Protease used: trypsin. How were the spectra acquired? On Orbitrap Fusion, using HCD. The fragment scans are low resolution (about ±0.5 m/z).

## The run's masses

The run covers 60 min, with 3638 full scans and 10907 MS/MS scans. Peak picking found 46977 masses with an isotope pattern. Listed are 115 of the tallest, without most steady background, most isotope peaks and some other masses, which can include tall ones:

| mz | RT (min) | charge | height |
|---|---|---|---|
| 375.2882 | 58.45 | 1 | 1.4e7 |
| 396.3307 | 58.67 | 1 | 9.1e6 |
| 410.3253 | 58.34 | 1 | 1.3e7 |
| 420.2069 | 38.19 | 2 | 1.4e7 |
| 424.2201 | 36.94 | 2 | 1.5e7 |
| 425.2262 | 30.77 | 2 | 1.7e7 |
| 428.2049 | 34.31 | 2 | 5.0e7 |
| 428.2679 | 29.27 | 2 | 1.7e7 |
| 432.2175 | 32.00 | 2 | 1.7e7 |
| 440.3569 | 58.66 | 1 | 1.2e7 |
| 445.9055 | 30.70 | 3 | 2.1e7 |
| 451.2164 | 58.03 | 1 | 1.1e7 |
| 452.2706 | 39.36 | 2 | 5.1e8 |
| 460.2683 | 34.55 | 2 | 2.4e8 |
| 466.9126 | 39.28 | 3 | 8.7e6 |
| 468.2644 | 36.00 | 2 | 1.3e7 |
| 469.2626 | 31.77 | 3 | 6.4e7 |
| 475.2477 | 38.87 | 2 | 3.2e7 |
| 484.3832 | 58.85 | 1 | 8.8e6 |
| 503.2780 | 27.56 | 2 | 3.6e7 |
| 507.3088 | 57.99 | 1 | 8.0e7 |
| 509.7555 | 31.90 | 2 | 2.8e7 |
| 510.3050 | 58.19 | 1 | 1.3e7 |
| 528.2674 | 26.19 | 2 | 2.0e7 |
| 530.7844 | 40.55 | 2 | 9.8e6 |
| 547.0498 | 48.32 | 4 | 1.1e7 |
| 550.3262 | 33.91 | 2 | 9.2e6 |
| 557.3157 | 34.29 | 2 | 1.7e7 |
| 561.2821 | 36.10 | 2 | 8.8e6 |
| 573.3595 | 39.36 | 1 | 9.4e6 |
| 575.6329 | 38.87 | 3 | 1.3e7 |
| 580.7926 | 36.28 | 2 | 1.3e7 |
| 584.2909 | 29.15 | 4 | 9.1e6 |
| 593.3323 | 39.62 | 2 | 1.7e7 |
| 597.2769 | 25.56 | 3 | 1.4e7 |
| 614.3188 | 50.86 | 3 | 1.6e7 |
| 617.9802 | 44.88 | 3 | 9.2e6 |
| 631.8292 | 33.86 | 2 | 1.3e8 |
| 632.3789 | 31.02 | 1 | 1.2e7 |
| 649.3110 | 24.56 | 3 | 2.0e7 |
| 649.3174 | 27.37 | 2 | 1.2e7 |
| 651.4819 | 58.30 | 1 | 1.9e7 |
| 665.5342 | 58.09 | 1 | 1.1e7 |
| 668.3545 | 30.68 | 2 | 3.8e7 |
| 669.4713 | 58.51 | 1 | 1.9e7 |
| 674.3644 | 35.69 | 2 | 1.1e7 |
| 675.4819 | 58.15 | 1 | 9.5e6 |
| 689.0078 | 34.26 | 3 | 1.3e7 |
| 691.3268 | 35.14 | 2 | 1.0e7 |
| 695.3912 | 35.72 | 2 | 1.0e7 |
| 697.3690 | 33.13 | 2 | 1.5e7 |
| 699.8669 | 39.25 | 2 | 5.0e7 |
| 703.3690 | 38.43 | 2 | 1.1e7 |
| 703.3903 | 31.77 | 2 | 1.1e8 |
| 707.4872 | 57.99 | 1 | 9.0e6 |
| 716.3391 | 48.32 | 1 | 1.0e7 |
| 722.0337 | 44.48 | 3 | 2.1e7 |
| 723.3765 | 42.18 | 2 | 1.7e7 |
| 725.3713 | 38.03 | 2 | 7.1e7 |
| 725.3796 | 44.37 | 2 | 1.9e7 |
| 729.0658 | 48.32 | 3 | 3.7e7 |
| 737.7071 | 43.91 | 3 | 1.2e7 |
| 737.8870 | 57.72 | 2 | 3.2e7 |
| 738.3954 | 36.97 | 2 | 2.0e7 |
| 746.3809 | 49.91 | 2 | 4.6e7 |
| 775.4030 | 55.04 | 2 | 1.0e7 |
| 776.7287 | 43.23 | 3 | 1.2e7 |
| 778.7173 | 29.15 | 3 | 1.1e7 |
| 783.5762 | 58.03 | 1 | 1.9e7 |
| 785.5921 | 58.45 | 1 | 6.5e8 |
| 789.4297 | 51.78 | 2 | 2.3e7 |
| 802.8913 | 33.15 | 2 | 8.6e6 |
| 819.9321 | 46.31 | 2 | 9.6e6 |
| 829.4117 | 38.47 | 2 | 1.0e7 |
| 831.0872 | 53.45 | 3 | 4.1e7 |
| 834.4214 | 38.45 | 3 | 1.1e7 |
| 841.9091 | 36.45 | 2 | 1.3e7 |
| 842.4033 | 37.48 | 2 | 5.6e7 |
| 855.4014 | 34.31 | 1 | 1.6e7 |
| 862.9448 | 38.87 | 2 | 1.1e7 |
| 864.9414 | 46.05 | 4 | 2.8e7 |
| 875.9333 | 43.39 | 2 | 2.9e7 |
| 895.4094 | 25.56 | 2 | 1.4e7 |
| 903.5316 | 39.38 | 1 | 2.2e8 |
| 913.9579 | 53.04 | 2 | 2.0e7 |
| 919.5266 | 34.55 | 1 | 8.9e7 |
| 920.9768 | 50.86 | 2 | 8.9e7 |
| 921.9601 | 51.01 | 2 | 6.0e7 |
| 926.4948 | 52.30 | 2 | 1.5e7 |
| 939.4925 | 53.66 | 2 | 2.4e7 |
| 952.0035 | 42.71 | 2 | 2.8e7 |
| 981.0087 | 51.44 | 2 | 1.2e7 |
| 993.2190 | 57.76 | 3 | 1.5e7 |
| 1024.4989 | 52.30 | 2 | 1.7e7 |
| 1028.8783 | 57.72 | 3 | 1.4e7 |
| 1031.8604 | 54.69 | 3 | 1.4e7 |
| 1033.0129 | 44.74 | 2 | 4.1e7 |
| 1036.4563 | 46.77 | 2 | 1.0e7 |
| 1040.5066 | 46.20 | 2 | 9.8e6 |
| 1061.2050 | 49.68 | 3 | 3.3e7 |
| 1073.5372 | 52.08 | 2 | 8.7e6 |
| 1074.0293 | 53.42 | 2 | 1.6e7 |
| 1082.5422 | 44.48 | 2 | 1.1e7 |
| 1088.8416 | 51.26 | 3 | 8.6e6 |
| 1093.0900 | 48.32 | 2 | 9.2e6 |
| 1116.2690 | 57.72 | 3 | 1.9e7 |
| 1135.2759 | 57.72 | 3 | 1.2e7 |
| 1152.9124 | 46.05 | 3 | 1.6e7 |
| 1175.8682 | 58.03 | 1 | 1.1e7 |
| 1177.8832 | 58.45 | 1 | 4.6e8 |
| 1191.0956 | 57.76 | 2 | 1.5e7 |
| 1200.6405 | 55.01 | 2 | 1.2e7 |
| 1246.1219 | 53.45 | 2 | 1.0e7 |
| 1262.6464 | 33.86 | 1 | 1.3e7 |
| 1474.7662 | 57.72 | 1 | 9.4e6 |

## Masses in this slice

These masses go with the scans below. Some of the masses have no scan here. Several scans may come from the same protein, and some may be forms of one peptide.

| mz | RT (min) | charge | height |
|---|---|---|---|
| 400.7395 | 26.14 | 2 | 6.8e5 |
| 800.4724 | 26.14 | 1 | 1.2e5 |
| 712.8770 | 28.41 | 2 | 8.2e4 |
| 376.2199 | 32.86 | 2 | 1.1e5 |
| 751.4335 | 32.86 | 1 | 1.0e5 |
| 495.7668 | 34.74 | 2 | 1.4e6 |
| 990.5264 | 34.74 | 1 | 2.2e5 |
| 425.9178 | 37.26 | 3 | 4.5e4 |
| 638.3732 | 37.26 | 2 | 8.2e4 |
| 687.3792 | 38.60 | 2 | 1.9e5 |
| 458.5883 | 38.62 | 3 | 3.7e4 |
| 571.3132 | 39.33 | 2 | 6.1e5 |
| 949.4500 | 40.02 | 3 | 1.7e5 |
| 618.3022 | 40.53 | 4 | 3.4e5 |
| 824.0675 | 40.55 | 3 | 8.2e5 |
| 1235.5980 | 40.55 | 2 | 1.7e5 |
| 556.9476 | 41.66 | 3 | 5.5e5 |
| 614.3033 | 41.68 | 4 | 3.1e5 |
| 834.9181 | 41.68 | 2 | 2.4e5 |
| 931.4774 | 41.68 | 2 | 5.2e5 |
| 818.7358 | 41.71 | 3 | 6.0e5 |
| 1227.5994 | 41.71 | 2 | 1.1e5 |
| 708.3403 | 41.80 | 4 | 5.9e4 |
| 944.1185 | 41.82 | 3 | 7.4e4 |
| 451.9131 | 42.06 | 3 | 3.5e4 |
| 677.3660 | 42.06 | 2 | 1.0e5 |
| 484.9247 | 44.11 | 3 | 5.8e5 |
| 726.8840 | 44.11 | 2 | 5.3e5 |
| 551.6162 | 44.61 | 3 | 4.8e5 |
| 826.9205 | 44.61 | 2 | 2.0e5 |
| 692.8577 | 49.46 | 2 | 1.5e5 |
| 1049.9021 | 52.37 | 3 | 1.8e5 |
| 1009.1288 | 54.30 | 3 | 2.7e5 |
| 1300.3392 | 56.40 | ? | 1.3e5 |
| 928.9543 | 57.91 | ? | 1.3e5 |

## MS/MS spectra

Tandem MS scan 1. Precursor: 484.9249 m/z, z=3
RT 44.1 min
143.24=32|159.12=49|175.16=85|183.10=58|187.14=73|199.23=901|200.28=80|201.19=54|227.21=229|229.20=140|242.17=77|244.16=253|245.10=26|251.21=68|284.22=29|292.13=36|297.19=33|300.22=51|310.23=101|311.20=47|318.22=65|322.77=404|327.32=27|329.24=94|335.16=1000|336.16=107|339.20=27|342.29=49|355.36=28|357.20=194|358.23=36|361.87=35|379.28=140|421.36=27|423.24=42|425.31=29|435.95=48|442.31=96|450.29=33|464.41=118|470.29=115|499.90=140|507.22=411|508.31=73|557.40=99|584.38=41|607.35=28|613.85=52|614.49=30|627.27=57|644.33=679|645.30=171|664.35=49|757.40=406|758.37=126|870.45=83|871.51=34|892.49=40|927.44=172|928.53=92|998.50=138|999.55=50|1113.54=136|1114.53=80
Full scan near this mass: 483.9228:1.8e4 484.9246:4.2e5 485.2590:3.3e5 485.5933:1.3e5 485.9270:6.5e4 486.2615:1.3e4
Peak identities:
- 175.16: y1+ +R
- 335.16: y2+ +C(cam)
- 450.29: y3+ +D
- 507.22: y4+ +G
- 644.33: y5+ +H
- 322.77: y5++
- 757.40: y6+ +L
- 379.28: y6++
- 870.45: y7+ +L
- 435.95: y7++
- 927.44: y8+ +G
- 464.41: y8++
- 310.23: y8+++
- 998.50: y9+ +A
- 499.90: y9++
- 1113.54: y10+ +D
- 557.40: y10++
- 613.85: y11++ +L
- 227.21: b2+ +LL
- 292.13: b6++
- 318.22: y2-NH3+
- 627.27: y5-NH3+
- 199.23: a2+
- 645.30: y5+ isotope
- 758.37: y6+ isotope
- 871.51: y7+ isotope
- 928.53: y8+ isotope
- 999.55: y9+ isotope
- 1114.53: y10+ isotope
Plausible peptides:
* LLLDAGLLHGDC(cam)R (confidence 99%)

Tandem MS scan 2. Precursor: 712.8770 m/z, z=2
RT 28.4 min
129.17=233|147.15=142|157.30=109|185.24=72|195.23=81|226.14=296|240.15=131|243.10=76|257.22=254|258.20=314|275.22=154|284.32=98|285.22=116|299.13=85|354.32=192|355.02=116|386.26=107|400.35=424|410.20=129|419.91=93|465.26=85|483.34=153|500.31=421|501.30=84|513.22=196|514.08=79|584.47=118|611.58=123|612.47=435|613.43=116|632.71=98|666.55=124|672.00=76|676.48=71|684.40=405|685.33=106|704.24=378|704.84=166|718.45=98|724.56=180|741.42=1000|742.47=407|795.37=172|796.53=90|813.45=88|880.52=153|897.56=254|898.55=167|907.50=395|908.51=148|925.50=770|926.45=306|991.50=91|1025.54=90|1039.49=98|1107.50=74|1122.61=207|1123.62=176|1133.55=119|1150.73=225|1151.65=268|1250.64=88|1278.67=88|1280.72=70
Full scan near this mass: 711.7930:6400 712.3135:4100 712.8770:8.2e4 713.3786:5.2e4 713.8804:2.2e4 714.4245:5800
Peak identities:
- 147.15: y1+ +K
- 275.22: y2+ +Q
- 500.31: y4+ +PQ
- 684.40: y6+ +PS
- 813.45: y7+ +E
- 1025.54: y9+ +LV
- 285.22: b2+ +RQ
- 400.35: b3+ +D
- 513.22: b4+ +L
- 612.47: b5+ +V
- 741.42: b6+ +E
- 419.91: b7++ +P
- 925.50: b8+ +S
- 1150.73: b10+ +PQ
- 1278.67: b11+ +Q
- 258.20: y2-NH3+
- 386.26: y3-NH3+
- 483.34: y4-NH3+
- 907.50: b8-H2O+
- 1133.55: b10-NH3+
- 584.47: a5+
- 129.17: a1+ or y1-H2O+
- 257.22: a2+ or y2-H2O+
- 1122.61: y10-H2O+ or a10+
- 1250.64: y11-H2O+ or a11+
- 704.24: parent-H2O++
- 501.30: y4+ isotope
- 514.08: b4+ isotope
- 613.43: b5+ isotope
- 685.33: y6+ isotope
- 742.47: b6+ isotope
- 926.45: b8+ isotope
Plausible peptides:
* RQDLVEPSPQQK (confidence 99%)

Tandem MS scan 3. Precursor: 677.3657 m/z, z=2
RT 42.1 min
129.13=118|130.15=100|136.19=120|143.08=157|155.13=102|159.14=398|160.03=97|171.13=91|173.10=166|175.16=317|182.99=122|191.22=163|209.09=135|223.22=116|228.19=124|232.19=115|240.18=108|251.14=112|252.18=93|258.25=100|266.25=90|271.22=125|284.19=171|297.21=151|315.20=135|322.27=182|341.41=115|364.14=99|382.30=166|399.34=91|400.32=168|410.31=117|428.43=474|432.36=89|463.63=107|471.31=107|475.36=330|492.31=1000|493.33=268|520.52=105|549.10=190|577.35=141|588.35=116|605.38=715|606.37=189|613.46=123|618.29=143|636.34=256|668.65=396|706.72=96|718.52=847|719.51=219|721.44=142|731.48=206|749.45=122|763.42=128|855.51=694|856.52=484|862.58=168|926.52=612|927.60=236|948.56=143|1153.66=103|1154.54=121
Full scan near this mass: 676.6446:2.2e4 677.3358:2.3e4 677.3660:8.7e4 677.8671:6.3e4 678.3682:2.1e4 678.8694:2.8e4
Peak identities:
- 175.16: y1+ +R
- 492.31: y4+ +PGY
- 605.38: y5+ +L
- 718.52: y6+ +L
- 855.51: y7+ +H
- 428.43: y7++
- 926.52: y8+ +A
- 520.52: y9++ +L
- 549.10: y10++ +G
- 1153.66: y11+ +G
- 577.35: y11++
- 258.25: b3+ +EAG
- 315.20: b4+ +G
- 636.34: b7+ +LAH
- 749.45: b8+ +L
- 862.58: b9+ +L
- 588.35: y5-NH3+
- 240.18: b3-H2O+
- 297.21: b4-H2O+
- 410.31: b5-H2O+
- 618.29: b7-H2O+
- 731.48: b8-H2O+
- 173.10: a2+
- 400.32: a5+
- 721.44: a8+
- 471.31: a6+ or b10-H2O++
- 668.65: parent-H2O++
- 136.19: imm Y
- 493.33: y4+ isotope
- 606.37: y5+ isotope
- 719.51: y6+ isotope
- 856.52: y7+ isotope
- 927.60: y8+ isotope
Plausible peptides:
* EAGGLAHLLPGYR (confidence 99%)

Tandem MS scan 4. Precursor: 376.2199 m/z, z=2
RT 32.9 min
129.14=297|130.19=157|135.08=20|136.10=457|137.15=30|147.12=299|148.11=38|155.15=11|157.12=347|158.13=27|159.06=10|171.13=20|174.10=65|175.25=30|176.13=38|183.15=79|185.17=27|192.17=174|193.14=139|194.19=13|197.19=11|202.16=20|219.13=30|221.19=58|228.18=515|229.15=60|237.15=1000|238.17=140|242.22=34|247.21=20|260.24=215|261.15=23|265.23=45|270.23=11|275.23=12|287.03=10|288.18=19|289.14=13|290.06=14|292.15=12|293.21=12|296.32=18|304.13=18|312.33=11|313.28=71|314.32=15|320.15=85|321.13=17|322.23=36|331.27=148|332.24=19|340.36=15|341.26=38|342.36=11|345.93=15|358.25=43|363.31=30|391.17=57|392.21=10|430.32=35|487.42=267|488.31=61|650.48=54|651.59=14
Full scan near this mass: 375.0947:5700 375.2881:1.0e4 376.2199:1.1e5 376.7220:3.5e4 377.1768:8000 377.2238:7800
Peak identities:
- 147.12: y1+ +K
- 260.24: y2+ +I
- 331.27: y3+ +A
- 430.32: y4+ +V
- 487.42: y5+ +G
- 650.48: y6+ +Y
- 265.23: b2+ +TY
- 322.23: b3+ +G
- 129.14: y1-H2O+
- 242.22: y2-H2O+
- 313.28: y3-H2O+
- 237.15: a2+
- 136.10: imm Y
- 488.31: y5+ isotope
- 651.59: y6+ isotope
Plausible peptides:
* TYGVAIK (confidence 99%)

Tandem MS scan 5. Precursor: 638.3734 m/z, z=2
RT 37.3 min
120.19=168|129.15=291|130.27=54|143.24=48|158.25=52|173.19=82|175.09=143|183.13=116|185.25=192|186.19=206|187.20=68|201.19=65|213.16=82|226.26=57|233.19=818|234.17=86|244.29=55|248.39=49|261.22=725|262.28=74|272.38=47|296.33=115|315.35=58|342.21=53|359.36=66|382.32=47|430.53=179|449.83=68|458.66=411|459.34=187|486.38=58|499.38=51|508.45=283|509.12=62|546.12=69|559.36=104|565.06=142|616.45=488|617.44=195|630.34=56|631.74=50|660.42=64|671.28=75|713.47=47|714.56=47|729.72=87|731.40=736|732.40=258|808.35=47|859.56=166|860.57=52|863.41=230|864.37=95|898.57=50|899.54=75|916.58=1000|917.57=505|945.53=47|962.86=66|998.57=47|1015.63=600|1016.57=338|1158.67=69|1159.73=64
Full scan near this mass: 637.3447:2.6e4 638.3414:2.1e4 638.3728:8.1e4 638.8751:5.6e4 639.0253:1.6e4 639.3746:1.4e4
Peak identities:
- 175.09: y1+ +R
- 359.36: y3+ +IA
- 559.36: y5+ +TV
- 616.45: y6+ +G
- 731.40: y7+ +D
- 859.56: y8+ +K
- 430.53: y8++
- 916.58: y9+ +G
- 458.66: y9++
- 1015.63: y10+ +V
- 508.45: y10++
- 565.06: y11++ +L
- 261.22: b2+ +FL
- 660.42: b6+
- 158.25: y1-NH3+
- 713.47: y7-H2O+
- 898.57: y9-H2O+
- 998.57: y10-NH3+
- 499.38: y10-H2O++
- 233.19: a2+
- 617.44: y6+ isotope
- 732.40: y7+ isotope
- 860.57: y8+ isotope
- 1016.57: y10+ isotope
Plausible peptides:
* FLVGKDGTVIAR (confidence 99%)

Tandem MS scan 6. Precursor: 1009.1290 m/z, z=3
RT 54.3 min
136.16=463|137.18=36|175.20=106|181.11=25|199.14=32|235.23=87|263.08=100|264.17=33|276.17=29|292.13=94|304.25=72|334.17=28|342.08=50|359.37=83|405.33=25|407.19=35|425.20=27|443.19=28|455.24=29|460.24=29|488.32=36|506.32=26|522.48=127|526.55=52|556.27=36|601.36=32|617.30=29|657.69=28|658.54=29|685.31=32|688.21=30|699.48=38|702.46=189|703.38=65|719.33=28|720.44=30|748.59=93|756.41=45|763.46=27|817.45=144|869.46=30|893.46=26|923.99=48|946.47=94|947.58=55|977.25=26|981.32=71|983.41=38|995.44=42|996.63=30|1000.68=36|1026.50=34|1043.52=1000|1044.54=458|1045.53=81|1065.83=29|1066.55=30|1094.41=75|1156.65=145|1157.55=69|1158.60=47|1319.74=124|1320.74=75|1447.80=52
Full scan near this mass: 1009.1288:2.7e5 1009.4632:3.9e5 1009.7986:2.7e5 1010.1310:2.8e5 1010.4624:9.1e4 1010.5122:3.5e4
Peak identities:
- 175.20: y1+ +R
- 359.37: y3+ +AI
- 488.32: y4+ +E
- 601.36: y5+ +L
- 702.46: y6+ +T
- 817.45: y7+ +D
- 946.47: y8+ +E
- 1043.52: y9+ +P
- 522.48: y9++
- 1156.65: y10+ +L
- 1319.74: y11+ +Y
- 1447.80: y12+ +Q
- 263.08: b2+ +VY
- 334.17: b3+ +A
- 506.32: b5+ +GD
- 981.32: b9+
- 1094.41: b10+ +L
- 1026.50: y9-NH3+
- 617.30: b6-H2O+
- 699.48: b13-H2O++
- 235.23: a2+
- 136.16: imm Y
- 703.38: y6+ isotope
- 947.58: y8+ isotope
- 1044.54: y9+ isotope
- 1157.55: y10+ isotope
- 1320.74: y11+ isotope
Plausible peptides:
* VYAGDEAC(cam)DLYGTYQYLPEDTLEAIR (confidence 99%)

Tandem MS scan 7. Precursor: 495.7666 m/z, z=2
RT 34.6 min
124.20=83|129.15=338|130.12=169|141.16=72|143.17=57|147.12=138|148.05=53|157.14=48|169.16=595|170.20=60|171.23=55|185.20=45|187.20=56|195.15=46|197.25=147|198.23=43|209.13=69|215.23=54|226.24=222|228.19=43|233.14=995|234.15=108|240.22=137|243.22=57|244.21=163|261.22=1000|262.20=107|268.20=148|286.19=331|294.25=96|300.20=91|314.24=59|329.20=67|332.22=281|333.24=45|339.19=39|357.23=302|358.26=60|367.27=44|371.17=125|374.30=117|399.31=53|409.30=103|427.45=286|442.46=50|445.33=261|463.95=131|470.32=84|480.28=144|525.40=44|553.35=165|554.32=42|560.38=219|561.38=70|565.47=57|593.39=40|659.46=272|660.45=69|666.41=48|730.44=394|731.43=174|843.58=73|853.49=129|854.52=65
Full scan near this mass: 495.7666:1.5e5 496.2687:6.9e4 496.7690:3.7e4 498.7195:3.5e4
Peak identities:
- 147.12: y1+ +K
- 374.30: y3+ +IN
- 445.33: y4+ +A
- 560.38: y5+ +D
- 659.46: y6+ +V
- 730.44: y7+ +A
- 843.58: y8+ +L
- 332.22: b3+ +M(ox)LA
- 129.15: y1-H2O+
- 244.21: y2-NH3+
- 314.24: b3-H2O+
- 233.14: a2+
- 261.22: y2+ or b2+
- 561.38: y5+ isotope
- 660.45: y6+ isotope
- 731.43: y7+ isotope
Plausible peptides:
* M(ox)LAVDAINK (confidence 99%)

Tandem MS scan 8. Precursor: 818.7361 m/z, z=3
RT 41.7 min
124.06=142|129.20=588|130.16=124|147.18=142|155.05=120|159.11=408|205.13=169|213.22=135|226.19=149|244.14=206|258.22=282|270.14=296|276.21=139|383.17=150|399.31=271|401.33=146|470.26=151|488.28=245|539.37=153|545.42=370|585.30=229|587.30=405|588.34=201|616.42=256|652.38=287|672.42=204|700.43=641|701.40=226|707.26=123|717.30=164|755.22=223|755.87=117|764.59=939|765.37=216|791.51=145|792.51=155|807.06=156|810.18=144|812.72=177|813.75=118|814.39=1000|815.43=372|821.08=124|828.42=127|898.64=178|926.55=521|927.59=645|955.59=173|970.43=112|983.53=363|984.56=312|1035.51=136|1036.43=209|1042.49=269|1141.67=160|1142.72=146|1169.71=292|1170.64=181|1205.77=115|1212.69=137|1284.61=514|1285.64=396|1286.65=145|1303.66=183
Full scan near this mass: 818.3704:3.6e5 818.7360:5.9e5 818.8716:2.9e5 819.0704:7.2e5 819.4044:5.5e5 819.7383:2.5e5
Peak identities:
- 147.18: y1+ +K
- 276.21: y2+ +E
- 488.28: y4+ +PD
- 545.42: y5+ +G
- 616.42: y6+ +A
- 717.30: y7+ +T
- 814.39: y8+ +P
- 927.59: y9+ +L
- 1042.49: y10+ +D
- 401.33: b3+ +MLR
- 587.30: b5+ +GE
- 700.43: b6+ +L
- 399.31: b7++ +P
- 926.55: b8+ +E
- 983.53: b9+ +G
- 1169.71: b10+ +W
- 585.30: b10++
- 1284.61: b11+ +D
- 764.59: b13++ +KD
- 821.08: b14++ +L
- 129.20: y1-H2O+
- 258.22: y2-H2O+
- 470.26: y4-H2O+
- 383.17: b3-H2O+
- 672.42: a6+
- 1141.67: a10+
- 955.59: b17++ or a9+
- 159.11: imm W
- 588.34: b5+ isotope
- 701.40: b6+ isotope
- 815.43: y8+ isotope
Plausible peptides:
* MLRGELPEGWDKDLPTAGPDEK (confidence 99%)

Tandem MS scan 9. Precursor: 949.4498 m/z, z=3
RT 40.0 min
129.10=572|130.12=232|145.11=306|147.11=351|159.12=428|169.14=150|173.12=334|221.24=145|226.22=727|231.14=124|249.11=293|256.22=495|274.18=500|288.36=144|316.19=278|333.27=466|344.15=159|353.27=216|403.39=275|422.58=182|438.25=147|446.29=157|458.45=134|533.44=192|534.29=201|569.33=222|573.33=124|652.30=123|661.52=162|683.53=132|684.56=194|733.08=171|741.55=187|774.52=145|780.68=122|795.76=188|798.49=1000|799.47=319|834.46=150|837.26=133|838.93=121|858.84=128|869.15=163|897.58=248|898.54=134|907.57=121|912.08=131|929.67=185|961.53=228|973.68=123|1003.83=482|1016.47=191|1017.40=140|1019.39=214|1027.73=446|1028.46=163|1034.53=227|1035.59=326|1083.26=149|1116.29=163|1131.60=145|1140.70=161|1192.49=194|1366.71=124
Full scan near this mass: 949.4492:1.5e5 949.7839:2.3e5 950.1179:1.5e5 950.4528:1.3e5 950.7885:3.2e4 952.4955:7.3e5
Peak identities:
- 147.11: y1+ +K
- 333.27: y2+ +W
- 446.29: y3+ +L
- 533.44: y4+ +S
- 661.52: y5+ +Q
- 798.49: y6+ +H
- 897.58: y7+ +V
- 1034.53: y8+ +H
- 1366.71: y12+
- 741.55: y13++ +N(deam)
- 929.67: y16++ +FND
- 1027.73: y18++ +PV
- 173.12: b2+ +TA
- 274.18: b3+ +T
- 683.53: b12++
- 838.93: b23+++
- 129.10: y1-H2O+
- 316.19: y2-NH3+
- 256.22: b3-H2O+
- 145.11: a2+
- 961.53: a9+
- 159.12: imm W
- 799.47: y6+ isotope
- 898.54: y7+ isotope
Plausible peptides:
* TATFM(ox)PKPVFNDN(deam)GSGMHVHQSLWK (confidence 65%)
* TATFMPKPVFNDN(deam)GSGM(ox)HVHQSLWK (confidence 15%)
* TATFMP(ox)KPVFNDN(deam)GSGMHVHQSLWK (confidence 5%)
The site of the modification is ambiguous.

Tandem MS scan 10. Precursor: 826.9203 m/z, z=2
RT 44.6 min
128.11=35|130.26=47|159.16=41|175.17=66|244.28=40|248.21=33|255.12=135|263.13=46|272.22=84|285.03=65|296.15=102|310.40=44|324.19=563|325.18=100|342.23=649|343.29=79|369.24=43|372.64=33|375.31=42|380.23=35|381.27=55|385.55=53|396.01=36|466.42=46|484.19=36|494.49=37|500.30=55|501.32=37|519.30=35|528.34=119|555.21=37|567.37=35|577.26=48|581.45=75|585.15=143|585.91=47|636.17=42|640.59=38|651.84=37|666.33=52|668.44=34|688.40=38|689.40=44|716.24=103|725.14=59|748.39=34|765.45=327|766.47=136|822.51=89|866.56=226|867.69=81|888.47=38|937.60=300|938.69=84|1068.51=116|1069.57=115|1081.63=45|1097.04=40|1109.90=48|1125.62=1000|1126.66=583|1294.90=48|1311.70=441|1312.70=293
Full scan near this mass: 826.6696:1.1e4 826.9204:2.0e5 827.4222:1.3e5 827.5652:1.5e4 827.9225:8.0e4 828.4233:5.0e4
Peak identities:
- 175.17: y1+ +R
- 272.22: y2+ +P
- 581.45: y5+ +PVL
- 668.44: y6+ +S
- 765.45: y7+ +P
- 866.56: y8+ +T
- 937.60: y9+ +A
- 1068.51: y10+ +M
- 1125.62: y11+ +G
- 1311.70: y12+ +W
- 725.14: y13++ +H
- 342.23: b3+ +GFH
- 528.34: b4+ +W
- 716.24: b6+ +GM
- 888.47: b8+ +AT
- 255.12: y2-NH3+
- 466.42: y4-H2O+
- 748.39: y7-NH3+
- 324.19: b3-H2O+
- 567.37: b5-H2O+
- 500.30: a4+
- 688.40: a6+
- 585.15: b5+ or b11++
- 159.16: imm W
- 766.47: y7+ isotope
- 867.69: y8+ isotope
- 938.69: y9+ isotope
- 1126.66: y11+ isotope
- 1312.70: y12+ isotope
Plausible peptides:
* GFHWGMATPSPVLPR (confidence 99%)

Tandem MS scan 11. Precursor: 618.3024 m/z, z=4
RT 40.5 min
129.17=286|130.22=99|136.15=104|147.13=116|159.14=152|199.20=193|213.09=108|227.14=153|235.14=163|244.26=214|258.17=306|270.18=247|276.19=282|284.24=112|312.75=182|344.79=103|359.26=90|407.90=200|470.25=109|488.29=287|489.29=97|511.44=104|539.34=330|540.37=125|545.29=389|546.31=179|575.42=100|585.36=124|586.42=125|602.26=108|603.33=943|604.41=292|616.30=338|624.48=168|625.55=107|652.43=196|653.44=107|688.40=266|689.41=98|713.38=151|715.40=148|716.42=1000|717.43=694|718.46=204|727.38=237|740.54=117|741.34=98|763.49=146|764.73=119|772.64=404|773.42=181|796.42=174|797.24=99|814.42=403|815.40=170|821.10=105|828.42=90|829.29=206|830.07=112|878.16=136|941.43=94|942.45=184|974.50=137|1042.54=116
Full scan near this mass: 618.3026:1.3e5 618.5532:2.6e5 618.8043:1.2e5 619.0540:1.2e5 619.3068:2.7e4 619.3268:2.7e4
Relative to scan 8, the neutral mass is about 15.99 Da heavier. Recurring here: that scan's y1+, y2+, y4+, y5+, y6+, y8+ and y10+. Moved by the same mass, divided by the ion's charge: that scan's b5+ to 603.33, b6+ to 716.42, b8+ to 942.45, b13++ to 772.64.
Peak identities:
- 147.13: y1+ +K
- 276.19: y2+ +E
- 488.29: y4+ +PD
- 545.29: y5+ +G
- 616.30: y6+ +A
- 814.42: y8+ +PT
- 1042.54: y10+ +DL
- 878.16: y16++
- 603.33: b5+
- 716.42: b6+ +L
- 942.45: b8+ +PE
- 772.64: b13++
- 129.17: y1-H2O+
- 258.17: y2-H2O+
- 470.25: y4-H2O+
- 763.49: b13-H2O++
- 585.36: b5-H2O+ or b15+++
- 796.42: y8-H2O+ or b7-NH3+
- 829.29: b14++ or y15++
- 159.14: imm W
- 489.29: y4+ isotope
- 546.31: y5+ isotope
- 604.41: b5+ isotope
- 815.40: y8+ isotope
Plausible peptides:
* M(ox)LRGELPEGWDKDLPTAGPDEK (confidence 99%)

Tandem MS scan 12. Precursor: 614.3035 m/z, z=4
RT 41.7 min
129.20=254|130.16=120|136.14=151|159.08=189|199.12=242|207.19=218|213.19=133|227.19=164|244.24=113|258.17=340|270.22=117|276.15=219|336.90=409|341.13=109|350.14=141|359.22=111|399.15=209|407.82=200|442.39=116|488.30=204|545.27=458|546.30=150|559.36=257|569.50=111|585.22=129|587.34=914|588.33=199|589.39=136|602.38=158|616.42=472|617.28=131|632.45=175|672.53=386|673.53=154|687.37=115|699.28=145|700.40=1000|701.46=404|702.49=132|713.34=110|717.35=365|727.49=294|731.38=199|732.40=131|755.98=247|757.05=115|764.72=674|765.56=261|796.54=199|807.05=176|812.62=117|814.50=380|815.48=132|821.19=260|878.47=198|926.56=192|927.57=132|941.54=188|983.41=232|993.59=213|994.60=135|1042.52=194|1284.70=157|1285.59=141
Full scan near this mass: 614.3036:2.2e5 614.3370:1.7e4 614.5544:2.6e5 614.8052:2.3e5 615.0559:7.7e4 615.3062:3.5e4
Same neutral mass as scan 8, at another charge and at about the same time. The peaks in common include that scan's b11+, y2+, y4+, y5+, y6+, y7+, y8+ and y10+.
Peak identities:
- 276.15: y2+ +EK
- 488.30: y4+ +PD
- 545.27: y5+ +G
- 616.42: y6+ +A
- 717.35: y7+ +T
- 359.22: y7++
- 814.50: y8+ +P
- 407.82: y8++
- 1042.52: y10+ +DL
- 587.34: b5+
- 700.40: b6+ +L
- 926.56: b8+ +PE
- 1284.70: b11+ +GWD
- 258.17: y2-H2O+
- 227.19: b2-H2O+
- 559.36: a5+
- 727.49: y13-H2O++ or b20+++
- 764.72: b13++ or y14++
- 159.08: imm W
- 546.30: y5+ isotope
- 588.33: b5+ isotope
- 617.28: y6+ isotope
- 701.46: b6+ isotope
- 815.48: y8+ isotope
Plausible peptides:
* MLRGELPEGWDKDLPTAGPDEK (confidence 99%)

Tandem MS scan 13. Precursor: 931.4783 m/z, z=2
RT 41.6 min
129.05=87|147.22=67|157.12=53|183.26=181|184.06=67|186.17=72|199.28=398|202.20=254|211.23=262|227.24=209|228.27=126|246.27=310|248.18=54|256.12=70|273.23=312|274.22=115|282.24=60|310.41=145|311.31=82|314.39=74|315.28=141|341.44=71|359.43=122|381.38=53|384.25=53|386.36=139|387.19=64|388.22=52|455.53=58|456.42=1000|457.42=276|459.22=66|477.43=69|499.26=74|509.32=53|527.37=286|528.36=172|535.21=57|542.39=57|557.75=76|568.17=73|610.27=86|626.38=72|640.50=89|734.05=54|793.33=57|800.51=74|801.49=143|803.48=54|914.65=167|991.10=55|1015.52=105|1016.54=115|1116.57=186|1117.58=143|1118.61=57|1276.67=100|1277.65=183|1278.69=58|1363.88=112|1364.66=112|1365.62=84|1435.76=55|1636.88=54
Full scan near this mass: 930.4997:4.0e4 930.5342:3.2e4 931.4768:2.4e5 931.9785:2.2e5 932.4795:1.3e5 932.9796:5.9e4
Peak identities:
- 147.22: y1+ +K
- 246.27: y2+ +V
- 359.43: y3+ +I
- 456.42: y4+ +P
- 527.37: y5+ +A
- 640.50: y6+ +L
- 800.51: y7+ +C(cam)
- 914.65: y8+ +N
- 1015.52: y9+ +T
- 1116.57: y10+ +T
- 1276.67: y11+ +C(cam)
- 1363.88: y12+ +S
- 227.24: b2+ +IL
- 314.39: b3+ +S
- 499.26: b5+ +NA
- 129.05: y1-H2O+
- 341.44: y3-H2O+
- 509.32: y5-H2O+
- 199.28: a2+
- 457.42: y4+ isotope
- 1117.58: y10+ isotope
Plausible peptides:
* ILSNASC(cam)TTNC(cam)LAPIVK (confidence 99%)

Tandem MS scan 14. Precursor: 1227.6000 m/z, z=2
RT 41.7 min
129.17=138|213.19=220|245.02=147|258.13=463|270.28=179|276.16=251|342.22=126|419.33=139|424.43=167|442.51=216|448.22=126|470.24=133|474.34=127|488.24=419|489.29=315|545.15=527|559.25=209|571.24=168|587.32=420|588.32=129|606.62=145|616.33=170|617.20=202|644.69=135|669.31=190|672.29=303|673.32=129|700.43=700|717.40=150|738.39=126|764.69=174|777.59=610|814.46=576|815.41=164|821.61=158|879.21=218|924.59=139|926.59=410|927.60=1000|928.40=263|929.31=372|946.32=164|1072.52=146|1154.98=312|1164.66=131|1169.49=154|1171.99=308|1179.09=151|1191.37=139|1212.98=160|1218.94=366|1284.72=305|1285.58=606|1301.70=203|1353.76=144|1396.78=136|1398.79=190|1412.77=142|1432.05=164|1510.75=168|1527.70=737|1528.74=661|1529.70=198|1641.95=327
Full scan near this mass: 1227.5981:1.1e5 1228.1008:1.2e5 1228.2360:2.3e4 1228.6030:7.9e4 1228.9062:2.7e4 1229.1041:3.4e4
Same neutral mass as scan 12, at another charge and at about the same time. The peaks in common include that scan's b8+, b11+, y2+, y4+, y5+, y6+, y7+ and y8+.
Peak identities:
- 276.16: y2+ +EK
- 488.24: y4+ +PD
- 545.15: y5+ +G
- 616.33: y6+ +A
- 717.40: y7+ +T
- 814.46: y8+ +P
- 927.60: y9+ +L
- 1285.58: y12+ +DKD
- 1528.74: y14+ +GW
- 245.02: b2+ +ML
- 587.32: b5+ +RGE
- 700.43: b6+ +L
- 926.59: b8+ +PE
- 1169.49: b10+ +GW
- 1284.72: b11+ +D
- 1412.77: b12+ +K
- 1527.70: b13+ +D
- 129.17: y1-H2O+
- 258.13: y2-H2O+
- 470.24: y4-H2O+
- 559.25: a5+
- 1510.75: b13-NH3+ or y14-H2O+
- 1218.94: parent-H2O++
- 588.32: b5+ isotope
- 815.41: y8+ isotope
- 928.40: y9+ isotope
- 1529.70: y14+ isotope
Plausible peptides:
* MLRGELPEGWDKDLPTAGPDEK (confidence 99%)

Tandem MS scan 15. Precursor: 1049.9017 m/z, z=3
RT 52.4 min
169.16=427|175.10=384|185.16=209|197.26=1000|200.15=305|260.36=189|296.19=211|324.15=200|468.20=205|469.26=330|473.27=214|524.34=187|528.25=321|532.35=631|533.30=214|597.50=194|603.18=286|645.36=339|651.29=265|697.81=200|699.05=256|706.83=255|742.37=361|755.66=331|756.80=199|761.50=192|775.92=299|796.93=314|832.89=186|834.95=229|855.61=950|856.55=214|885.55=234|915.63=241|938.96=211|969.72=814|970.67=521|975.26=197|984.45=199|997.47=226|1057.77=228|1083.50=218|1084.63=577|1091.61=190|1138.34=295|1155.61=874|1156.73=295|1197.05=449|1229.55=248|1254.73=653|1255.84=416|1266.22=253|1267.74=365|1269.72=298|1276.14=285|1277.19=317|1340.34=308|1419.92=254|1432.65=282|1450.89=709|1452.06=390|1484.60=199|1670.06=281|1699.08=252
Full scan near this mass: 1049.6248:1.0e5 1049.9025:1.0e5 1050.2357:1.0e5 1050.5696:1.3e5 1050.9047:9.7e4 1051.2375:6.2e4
Peak identities:
- 175.10: y1+ +R
- 532.35: y4+ +PFI
- 645.36: y5+ +I
- 855.61: y7+ +PI
- 969.72: y8+ +N
- 1084.63: y9+ +D
- 1155.61: y10+ +A
- 1254.73: y11+ +V
- 1450.89: y13+ +PV
- 1091.61: y19++
- 1197.05: y21++ +PI
- 1276.14: y23++ +GT
- 1269.72: b12+
- 997.47: b19++
- 1138.34: b22-H2O++
- 938.96: b18-NH3++ or b18-H2O++
- 533.30: y4+ isotope
- 856.55: y7+ isotope
- 970.67: y8+ isotope
- 1156.73: y10+ isotope
- 1255.84: y11+ isotope
- 1452.06: y13+ isotope
Plausible peptides:
* LTAPSQGTPIRFENGQPVVADNPIIPFIR (confidence 90%)

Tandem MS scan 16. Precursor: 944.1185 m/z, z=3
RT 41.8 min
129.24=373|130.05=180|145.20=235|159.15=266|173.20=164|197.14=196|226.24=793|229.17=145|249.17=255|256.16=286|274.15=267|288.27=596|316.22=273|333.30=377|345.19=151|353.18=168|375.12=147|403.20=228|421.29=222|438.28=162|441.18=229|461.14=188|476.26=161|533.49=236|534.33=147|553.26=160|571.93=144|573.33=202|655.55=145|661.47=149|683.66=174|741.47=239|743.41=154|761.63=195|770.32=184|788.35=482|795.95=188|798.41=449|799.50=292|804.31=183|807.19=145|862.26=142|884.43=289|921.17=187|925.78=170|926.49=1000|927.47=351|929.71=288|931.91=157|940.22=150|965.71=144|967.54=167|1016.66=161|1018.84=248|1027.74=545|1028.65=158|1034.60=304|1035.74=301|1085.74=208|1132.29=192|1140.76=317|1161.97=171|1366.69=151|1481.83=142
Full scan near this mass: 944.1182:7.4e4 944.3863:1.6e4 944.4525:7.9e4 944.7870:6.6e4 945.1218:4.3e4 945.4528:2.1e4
Peak identities:
- 333.30: y2+ +WK
- 533.49: y4+ +SL
- 661.47: y5+ +Q
- 798.41: y6+ +H
- 1034.60: y8+ +HV
- 655.55: y11++ +SGM
- 1366.69: y12+ +G
- 1481.83: y13+ +N(deam)
- 741.47: y13++
- 929.71: y16++ +FND
- 1027.74: y18++ +PV
- 804.31: y21+++ +MPK
- 173.20: b2+ +TA
- 274.15: b3+ +T
- 421.29: b4+ +F
- 761.63: b14++
- 967.54: b18++
- 1085.74: b20++ +VH
- 129.24: y1-H2O+
- 316.22: y2-NH3+
- 256.16: b3-H2O+
- 403.20: b4-H2O+
- 145.20: a2+
- 795.95: b15-H2O++ or b22+++
- 159.15: imm W
- 799.50: y6+ isotope
Plausible peptides:
* TATFMPKPVFNDN(deam)GSGMHVHQSLWK (confidence 95%)

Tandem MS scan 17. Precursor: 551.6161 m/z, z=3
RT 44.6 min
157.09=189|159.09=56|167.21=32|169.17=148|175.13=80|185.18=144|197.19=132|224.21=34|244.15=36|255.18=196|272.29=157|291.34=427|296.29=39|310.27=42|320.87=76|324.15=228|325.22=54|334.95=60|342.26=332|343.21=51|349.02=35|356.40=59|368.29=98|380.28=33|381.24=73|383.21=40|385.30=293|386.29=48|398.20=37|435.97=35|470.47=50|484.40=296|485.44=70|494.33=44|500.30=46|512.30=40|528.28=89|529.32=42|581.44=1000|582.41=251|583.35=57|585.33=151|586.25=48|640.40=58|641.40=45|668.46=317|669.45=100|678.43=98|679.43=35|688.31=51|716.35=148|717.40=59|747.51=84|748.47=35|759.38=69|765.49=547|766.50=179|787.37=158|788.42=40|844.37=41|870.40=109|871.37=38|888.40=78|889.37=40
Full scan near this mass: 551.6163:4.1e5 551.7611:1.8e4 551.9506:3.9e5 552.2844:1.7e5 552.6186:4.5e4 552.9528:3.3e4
Same neutral mass as scan 10, in a different charge state and at about the same time. Recurring here: scan 10's b4+, b6+, b8+, y1+, y2+, y5+, y6+ and y7+.
Peak identities:
- 175.13: y1+ +R
- 272.29: y2+ +P
- 385.30: y3+ +L
- 484.40: y4+ +V
- 581.44: y5+ +P
- 291.34: y5++
- 668.46: y6+ +S
- 765.49: y7+ +P
- 383.21: y7++
- 342.26: b3+ +GFH
- 528.28: b4+ +W
- 716.35: b6+ +GM
- 787.37: b7+ +A
- 888.40: b8+ +T
- 157.09: y1-H2O+
- 255.18: y2-NH3+
- 368.29: y3-NH3+
- 747.51: y7-H2O+
- 324.15: b3-H2O+
- 870.40: b8-H2O+
- 500.30: a4+
- 585.33: b5+ or b11++
- 159.09: imm W
- 386.29: y3+ isotope
- 485.44: y4+ isotope
- 529.32: b4+ isotope
- 582.41: y5+ isotope
- 669.45: y6+ isotope
- 717.40: b6+ isotope
- 766.50: y7+ isotope
- 788.42: b7+ isotope
- 871.37: b8-H2O+ isotope
- 889.37: b8+ isotope
Plausible peptides:
* GFHWGMATPSPVLPR (confidence 99%)

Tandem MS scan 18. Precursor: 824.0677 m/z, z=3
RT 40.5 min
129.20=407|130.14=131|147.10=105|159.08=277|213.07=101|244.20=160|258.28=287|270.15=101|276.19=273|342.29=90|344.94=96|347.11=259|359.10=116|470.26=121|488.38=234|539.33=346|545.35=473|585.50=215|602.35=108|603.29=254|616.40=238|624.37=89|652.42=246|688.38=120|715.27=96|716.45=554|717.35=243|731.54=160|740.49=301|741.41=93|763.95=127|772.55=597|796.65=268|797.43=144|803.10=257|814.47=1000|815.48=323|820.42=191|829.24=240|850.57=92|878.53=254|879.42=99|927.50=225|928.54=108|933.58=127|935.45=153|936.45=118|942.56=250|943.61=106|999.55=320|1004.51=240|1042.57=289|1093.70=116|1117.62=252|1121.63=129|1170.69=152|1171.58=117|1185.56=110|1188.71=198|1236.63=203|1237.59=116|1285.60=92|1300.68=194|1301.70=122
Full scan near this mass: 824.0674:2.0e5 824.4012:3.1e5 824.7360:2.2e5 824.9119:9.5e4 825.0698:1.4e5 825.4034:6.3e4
The same neutral mass as scan 11, in a different charge state and at about the same time. Recurring here: scan 11's b13++, y1+, y2+, y4+, y5+, y6+, y8+ and y10+.
Peak identities:
- 147.10: y1+ +K
- 276.19: y2+ +E
- 488.38: y4+ +PD
- 545.35: y5+ +G
- 616.40: y6+ +A
- 814.47: y8+ +PT
- 927.50: y9+ +L
- 1042.57: y10+ +D
- 1170.69: y11+ +K
- 1285.60: y12+ +D
- 603.29: b5+
- 716.45: b6+ +L
- 942.56: b8+ +PE
- 999.55: b9+ +G
- 1185.56: b10+ +W
- 1300.68: b11+ +D
- 772.55: b13++ +KD
- 129.20: y1-H2O+
- 470.26: y4-H2O+
- 829.24: b14++ or y15++
- 159.08: imm W
- 815.48: y8+ isotope
- 928.54: y9+ isotope
- 943.61: b8+ isotope
- 1171.58: y11+ isotope
- 1301.70: b11+ isotope
Plausible peptides:
* M(ox)LRGELPEGWDKDLPTAGPDEK (confidence 99%)

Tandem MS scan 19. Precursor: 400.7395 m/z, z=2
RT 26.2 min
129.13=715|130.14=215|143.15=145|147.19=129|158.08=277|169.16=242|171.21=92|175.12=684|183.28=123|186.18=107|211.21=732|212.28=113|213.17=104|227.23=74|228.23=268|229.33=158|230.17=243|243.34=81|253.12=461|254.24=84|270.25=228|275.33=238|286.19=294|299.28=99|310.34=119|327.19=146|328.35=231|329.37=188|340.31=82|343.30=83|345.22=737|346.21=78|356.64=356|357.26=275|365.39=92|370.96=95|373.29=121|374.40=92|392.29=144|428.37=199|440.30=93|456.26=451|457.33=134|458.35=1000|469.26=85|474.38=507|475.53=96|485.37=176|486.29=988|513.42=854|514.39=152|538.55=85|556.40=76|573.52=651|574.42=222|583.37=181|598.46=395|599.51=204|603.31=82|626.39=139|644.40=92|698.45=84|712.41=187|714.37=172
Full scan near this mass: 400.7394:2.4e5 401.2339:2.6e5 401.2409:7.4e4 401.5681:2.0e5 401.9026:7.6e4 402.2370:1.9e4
Peak identities:
- 175.12: y1+ +R
- 345.22: y3+ +GL
- 474.38: y4+ +E
- 573.52: y5+ +V
- 228.23: b2+ +AR
- 327.19: b3+ +V
- 456.26: b4+ +E
- 513.42: b5+ +G
- 626.39: b6+ +L
- 270.25: y2-H2O+
- 556.40: y5-NH3+
- 211.21: b2-NH3+
- 310.34: b3-NH3+
- 299.28: a3+
- 457.33: b4+ isotope
- 475.53: y4+ isotope
- 514.39: b5+ isotope
- 574.42: y5+ isotope
Plausible peptides:
* ARVEGLR (confidence 99%)

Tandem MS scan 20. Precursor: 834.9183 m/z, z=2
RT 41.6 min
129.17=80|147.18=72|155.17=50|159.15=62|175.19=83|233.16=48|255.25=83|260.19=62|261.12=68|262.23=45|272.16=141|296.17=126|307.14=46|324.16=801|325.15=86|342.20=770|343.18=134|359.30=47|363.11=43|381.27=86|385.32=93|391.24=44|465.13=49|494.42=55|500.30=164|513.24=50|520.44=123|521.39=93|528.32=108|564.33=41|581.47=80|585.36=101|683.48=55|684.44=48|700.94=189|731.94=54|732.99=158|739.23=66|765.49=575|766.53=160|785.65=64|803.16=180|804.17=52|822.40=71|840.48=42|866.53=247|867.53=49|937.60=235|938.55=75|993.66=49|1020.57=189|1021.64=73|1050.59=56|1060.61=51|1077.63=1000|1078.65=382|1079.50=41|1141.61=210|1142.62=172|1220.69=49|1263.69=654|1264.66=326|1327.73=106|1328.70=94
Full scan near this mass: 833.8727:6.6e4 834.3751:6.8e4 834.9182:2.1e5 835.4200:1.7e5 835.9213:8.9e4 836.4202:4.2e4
Against scan 17, the neutral mass is about 16.00 Da heavier. The peaks in common include that scan's b3+, b4+, y1+, y2+, y3+, y5+ and y7+.
Peak identities:
- 175.19: y1+ +R
- 272.16: y2+ +P
- 385.32: y3+ +L
- 581.47: y5+ +PV
- 765.49: y7+ +PS
- 866.53: y8+ +T
- 937.60: y9+ +A
- 1141.61: y11+ +GM(ox)
- 1327.73: y12+ +W
- 732.99: y13++ +H
- 342.20: b3+ +GFH
- 528.32: b4+ +W
- 585.36: b5+ +G
- 255.25: y2-NH3+
- 564.33: y5-NH3+
- 324.16: b3-H2O+
- 500.30: a4+
- 159.15: imm W
- 766.53: y7+ isotope
- 867.53: y8+ isotope
- 938.55: y9+ isotope
- 1142.62: y11+ isotope
- 1328.70: y12+ isotope
Plausible peptides:
* GFHWGM(ox)ATPSPVLPR (confidence 99%)

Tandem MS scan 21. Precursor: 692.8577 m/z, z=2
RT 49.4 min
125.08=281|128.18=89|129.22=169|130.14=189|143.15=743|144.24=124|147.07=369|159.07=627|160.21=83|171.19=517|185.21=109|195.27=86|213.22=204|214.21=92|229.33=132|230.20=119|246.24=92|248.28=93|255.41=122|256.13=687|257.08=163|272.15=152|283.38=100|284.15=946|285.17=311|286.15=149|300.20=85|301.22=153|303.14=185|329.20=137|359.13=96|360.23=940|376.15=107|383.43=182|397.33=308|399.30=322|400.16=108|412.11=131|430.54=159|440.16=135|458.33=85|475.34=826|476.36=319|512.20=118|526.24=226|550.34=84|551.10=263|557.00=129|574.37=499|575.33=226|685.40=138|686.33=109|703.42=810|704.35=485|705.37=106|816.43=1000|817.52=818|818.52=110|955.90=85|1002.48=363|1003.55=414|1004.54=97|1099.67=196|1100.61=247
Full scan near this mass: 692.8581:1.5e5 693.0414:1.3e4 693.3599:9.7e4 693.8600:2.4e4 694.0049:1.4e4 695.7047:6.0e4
Peak identities:
- 147.07: y1+ +K
- 246.24: y2+ +V
- 303.14: y3+ +G
- 360.23: y4+ +G
- 475.34: y5+ +D
- 574.37: y6+ +V
- 703.42: y7+ +E
- 816.43: y8+ +I
- 1002.48: y9+ +W
- 1099.67: y10+ +P
- 550.34: y10++
- 171.19: b2+ +GL
- 129.22: y1-H2O+
- 130.14: y1-NH3+
- 685.40: y7-H2O+
- 143.15: a2+
- 159.07: imm W
- 476.36: y5+ isotope
- 575.33: y6+ isotope
- 704.35: y7+ isotope
Plausible peptides:
* GLDPWIEVDGGVK (confidence 99%)

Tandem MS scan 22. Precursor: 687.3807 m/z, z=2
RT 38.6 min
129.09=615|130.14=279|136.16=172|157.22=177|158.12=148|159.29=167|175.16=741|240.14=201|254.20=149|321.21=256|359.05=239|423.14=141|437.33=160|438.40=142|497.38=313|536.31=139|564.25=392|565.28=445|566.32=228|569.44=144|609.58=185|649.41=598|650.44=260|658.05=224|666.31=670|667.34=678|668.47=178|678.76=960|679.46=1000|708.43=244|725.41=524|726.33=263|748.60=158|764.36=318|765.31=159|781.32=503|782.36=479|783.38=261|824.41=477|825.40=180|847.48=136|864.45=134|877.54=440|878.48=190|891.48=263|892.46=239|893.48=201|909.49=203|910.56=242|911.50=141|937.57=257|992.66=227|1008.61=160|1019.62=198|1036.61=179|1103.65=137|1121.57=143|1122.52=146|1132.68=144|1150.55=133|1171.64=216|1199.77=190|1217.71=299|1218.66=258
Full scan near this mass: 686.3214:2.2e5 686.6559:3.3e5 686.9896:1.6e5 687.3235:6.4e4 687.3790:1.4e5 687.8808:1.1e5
Peak identities:
- 175.16: y1+ +R
- 437.33: y3+ +VY
- 649.41: y5+ +VI
- 764.36: y6+ +D
- 877.54: y7+ +L
- 992.66: y8+ +D
- 1217.71: y10+ +PQ
- 609.58: y10++
- 254.20: b2+ +RP
- 497.38: b4+ +QD
- 725.41: b6+ +LD
- 824.41: b7+ +V
- 937.57: b8+ +I
- 1036.61: b9+ +V
- 1199.77: b10+ +Y
- 157.22: y1-H2O+
- 321.21: y2-NH3+
- 1103.65: y9-NH3+
- 708.43: b6-NH3+
- 1019.62: b9-NH3+
- 129.09: a1+
- 1008.61: a9+
- 1171.64: a10+
- 678.76: parent-H2O++
- 136.16: imm Y
- 650.44: y5+ isotope
- 726.33: b6+ isotope
- 765.31: y6+ isotope
- 825.40: b7+ isotope
- 878.48: y7+ isotope
- 1218.66: y10+ isotope
Plausible peptides:
* RPQDLDVIVYR (confidence 99%)

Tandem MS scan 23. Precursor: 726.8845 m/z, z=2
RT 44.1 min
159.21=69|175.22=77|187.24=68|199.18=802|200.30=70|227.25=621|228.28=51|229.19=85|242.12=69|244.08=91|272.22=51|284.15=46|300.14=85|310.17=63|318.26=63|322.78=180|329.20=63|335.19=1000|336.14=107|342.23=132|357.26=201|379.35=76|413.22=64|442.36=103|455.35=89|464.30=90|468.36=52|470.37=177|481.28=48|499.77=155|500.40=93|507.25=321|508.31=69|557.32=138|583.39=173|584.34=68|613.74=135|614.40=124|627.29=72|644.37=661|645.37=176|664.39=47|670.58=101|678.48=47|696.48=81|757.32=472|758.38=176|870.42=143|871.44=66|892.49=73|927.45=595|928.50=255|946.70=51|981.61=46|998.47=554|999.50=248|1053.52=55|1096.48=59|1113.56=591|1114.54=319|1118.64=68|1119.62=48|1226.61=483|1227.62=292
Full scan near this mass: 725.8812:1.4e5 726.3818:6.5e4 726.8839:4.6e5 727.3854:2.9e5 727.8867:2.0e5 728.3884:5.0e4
The same neutral mass as scan 1, at another charge and at about the same time. Shared peaks include that scan's y7+, y8+, y8++, y9+, y9++, y10+, y10++ and y11++.
Peak identities:
- 175.22: y1+ +R
- 335.19: y2+ +C(cam)
- 507.25: y4+ +GD
- 644.37: y5+ +H
- 757.32: y6+ +L
- 379.35: y6++
- 870.42: y7+ +L
- 927.45: y8+ +G
- 464.30: y8++
- 998.47: y9+ +A
- 499.77: y9++
- 1113.56: y10+ +D
- 557.32: y10++
- 1226.61: y11+ +L
- 613.74: y11++
- 670.58: y12++ +L
- 227.25: b2+ +LL
- 455.35: b4+ +LD
- 583.39: b6+ +AG
- 696.48: b7+ +L
- 946.70: b9+ +LH
- 1118.64: b11+ +GD
- 318.26: y2-NH3+
- 627.29: y5-NH3+
- 981.61: y9-NH3+
- 1096.48: y10-NH3+
- 678.48: b7-H2O+
- 199.18: a2+
- 584.34: b6+ isotope
- 645.37: y5+ isotope
- 758.38: y6+ isotope
- 871.44: y7+ isotope
- 928.50: y8+ isotope
- 999.50: y9+ isotope
- 1114.54: y10+ isotope
- 1119.62: b11+ isotope
- 1227.62: y11+ isotope
Plausible peptides:
* LLLDAGLLHGDC(cam)R (confidence 99%)

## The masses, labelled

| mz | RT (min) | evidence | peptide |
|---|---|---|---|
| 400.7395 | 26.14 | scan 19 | ARVEGLR |
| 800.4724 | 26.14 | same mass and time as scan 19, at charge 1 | ARVEGLR |
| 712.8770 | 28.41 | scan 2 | RQDLVEPSPQQK |
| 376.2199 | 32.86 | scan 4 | TYGVAIK |
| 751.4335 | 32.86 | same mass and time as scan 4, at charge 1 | TYGVAIK |
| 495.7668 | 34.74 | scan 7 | M(ox)LAVDAINK |
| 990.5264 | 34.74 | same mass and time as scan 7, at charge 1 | M(ox)LAVDAINK |
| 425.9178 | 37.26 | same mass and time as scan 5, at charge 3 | FLVGKDGTVIAR |
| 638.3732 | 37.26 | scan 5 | FLVGKDGTVIAR |
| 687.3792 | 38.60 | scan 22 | RPQDLDVIVYR |
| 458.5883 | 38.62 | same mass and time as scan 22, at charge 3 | RPQDLDVIVYR |
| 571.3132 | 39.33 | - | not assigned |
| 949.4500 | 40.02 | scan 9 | TATFM(ox)PKPVFNDN(deam)GSGMHVHQSLWK (site uncertain) |
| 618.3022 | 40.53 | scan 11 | M(ox)LRGELPEGWDKDLPTAGPDEK |
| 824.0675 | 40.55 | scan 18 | M(ox)LRGELPEGWDKDLPTAGPDEK |
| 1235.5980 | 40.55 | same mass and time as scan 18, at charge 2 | M(ox)LRGELPEGWDKDLPTAGPDEK |
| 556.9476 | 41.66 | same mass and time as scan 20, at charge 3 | GFHWGM(ox)ATPSPVLPR |
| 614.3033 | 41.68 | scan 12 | MLRGELPEGWDKDLPTAGPDEK |
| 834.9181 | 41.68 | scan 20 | GFHWGM(ox)ATPSPVLPR |
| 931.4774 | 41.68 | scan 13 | ILSNASC(cam)TTNC(cam)LAPIVK |
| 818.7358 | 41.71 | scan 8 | MLRGELPEGWDKDLPTAGPDEK |
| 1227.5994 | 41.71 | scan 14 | MLRGELPEGWDKDLPTAGPDEK |
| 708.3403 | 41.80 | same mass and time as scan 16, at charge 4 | TATFMPKPVFNDN(deam)GSGMHVHQSLWK |
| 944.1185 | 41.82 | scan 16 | TATFMPKPVFNDN(deam)GSGMHVHQSLWK |
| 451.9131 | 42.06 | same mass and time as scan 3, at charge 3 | EAGGLAHLLPGYR |
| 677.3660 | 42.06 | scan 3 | EAGGLAHLLPGYR |
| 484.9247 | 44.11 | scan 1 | LLLDAGLLHGDC(cam)R |
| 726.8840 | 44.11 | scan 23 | LLLDAGLLHGDC(cam)R |
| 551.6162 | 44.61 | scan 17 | GFHWGMATPSPVLPR |
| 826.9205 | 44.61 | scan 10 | GFHWGMATPSPVLPR |
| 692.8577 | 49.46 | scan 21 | GLDPWIEVDGGVK |
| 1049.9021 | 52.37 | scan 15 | LTAPSQGTPIRFENGQPVVADNPIIPFIR |
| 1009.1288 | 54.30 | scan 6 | VYAGDEAC(cam)DLYGTYQYLPEDTLEAIR |
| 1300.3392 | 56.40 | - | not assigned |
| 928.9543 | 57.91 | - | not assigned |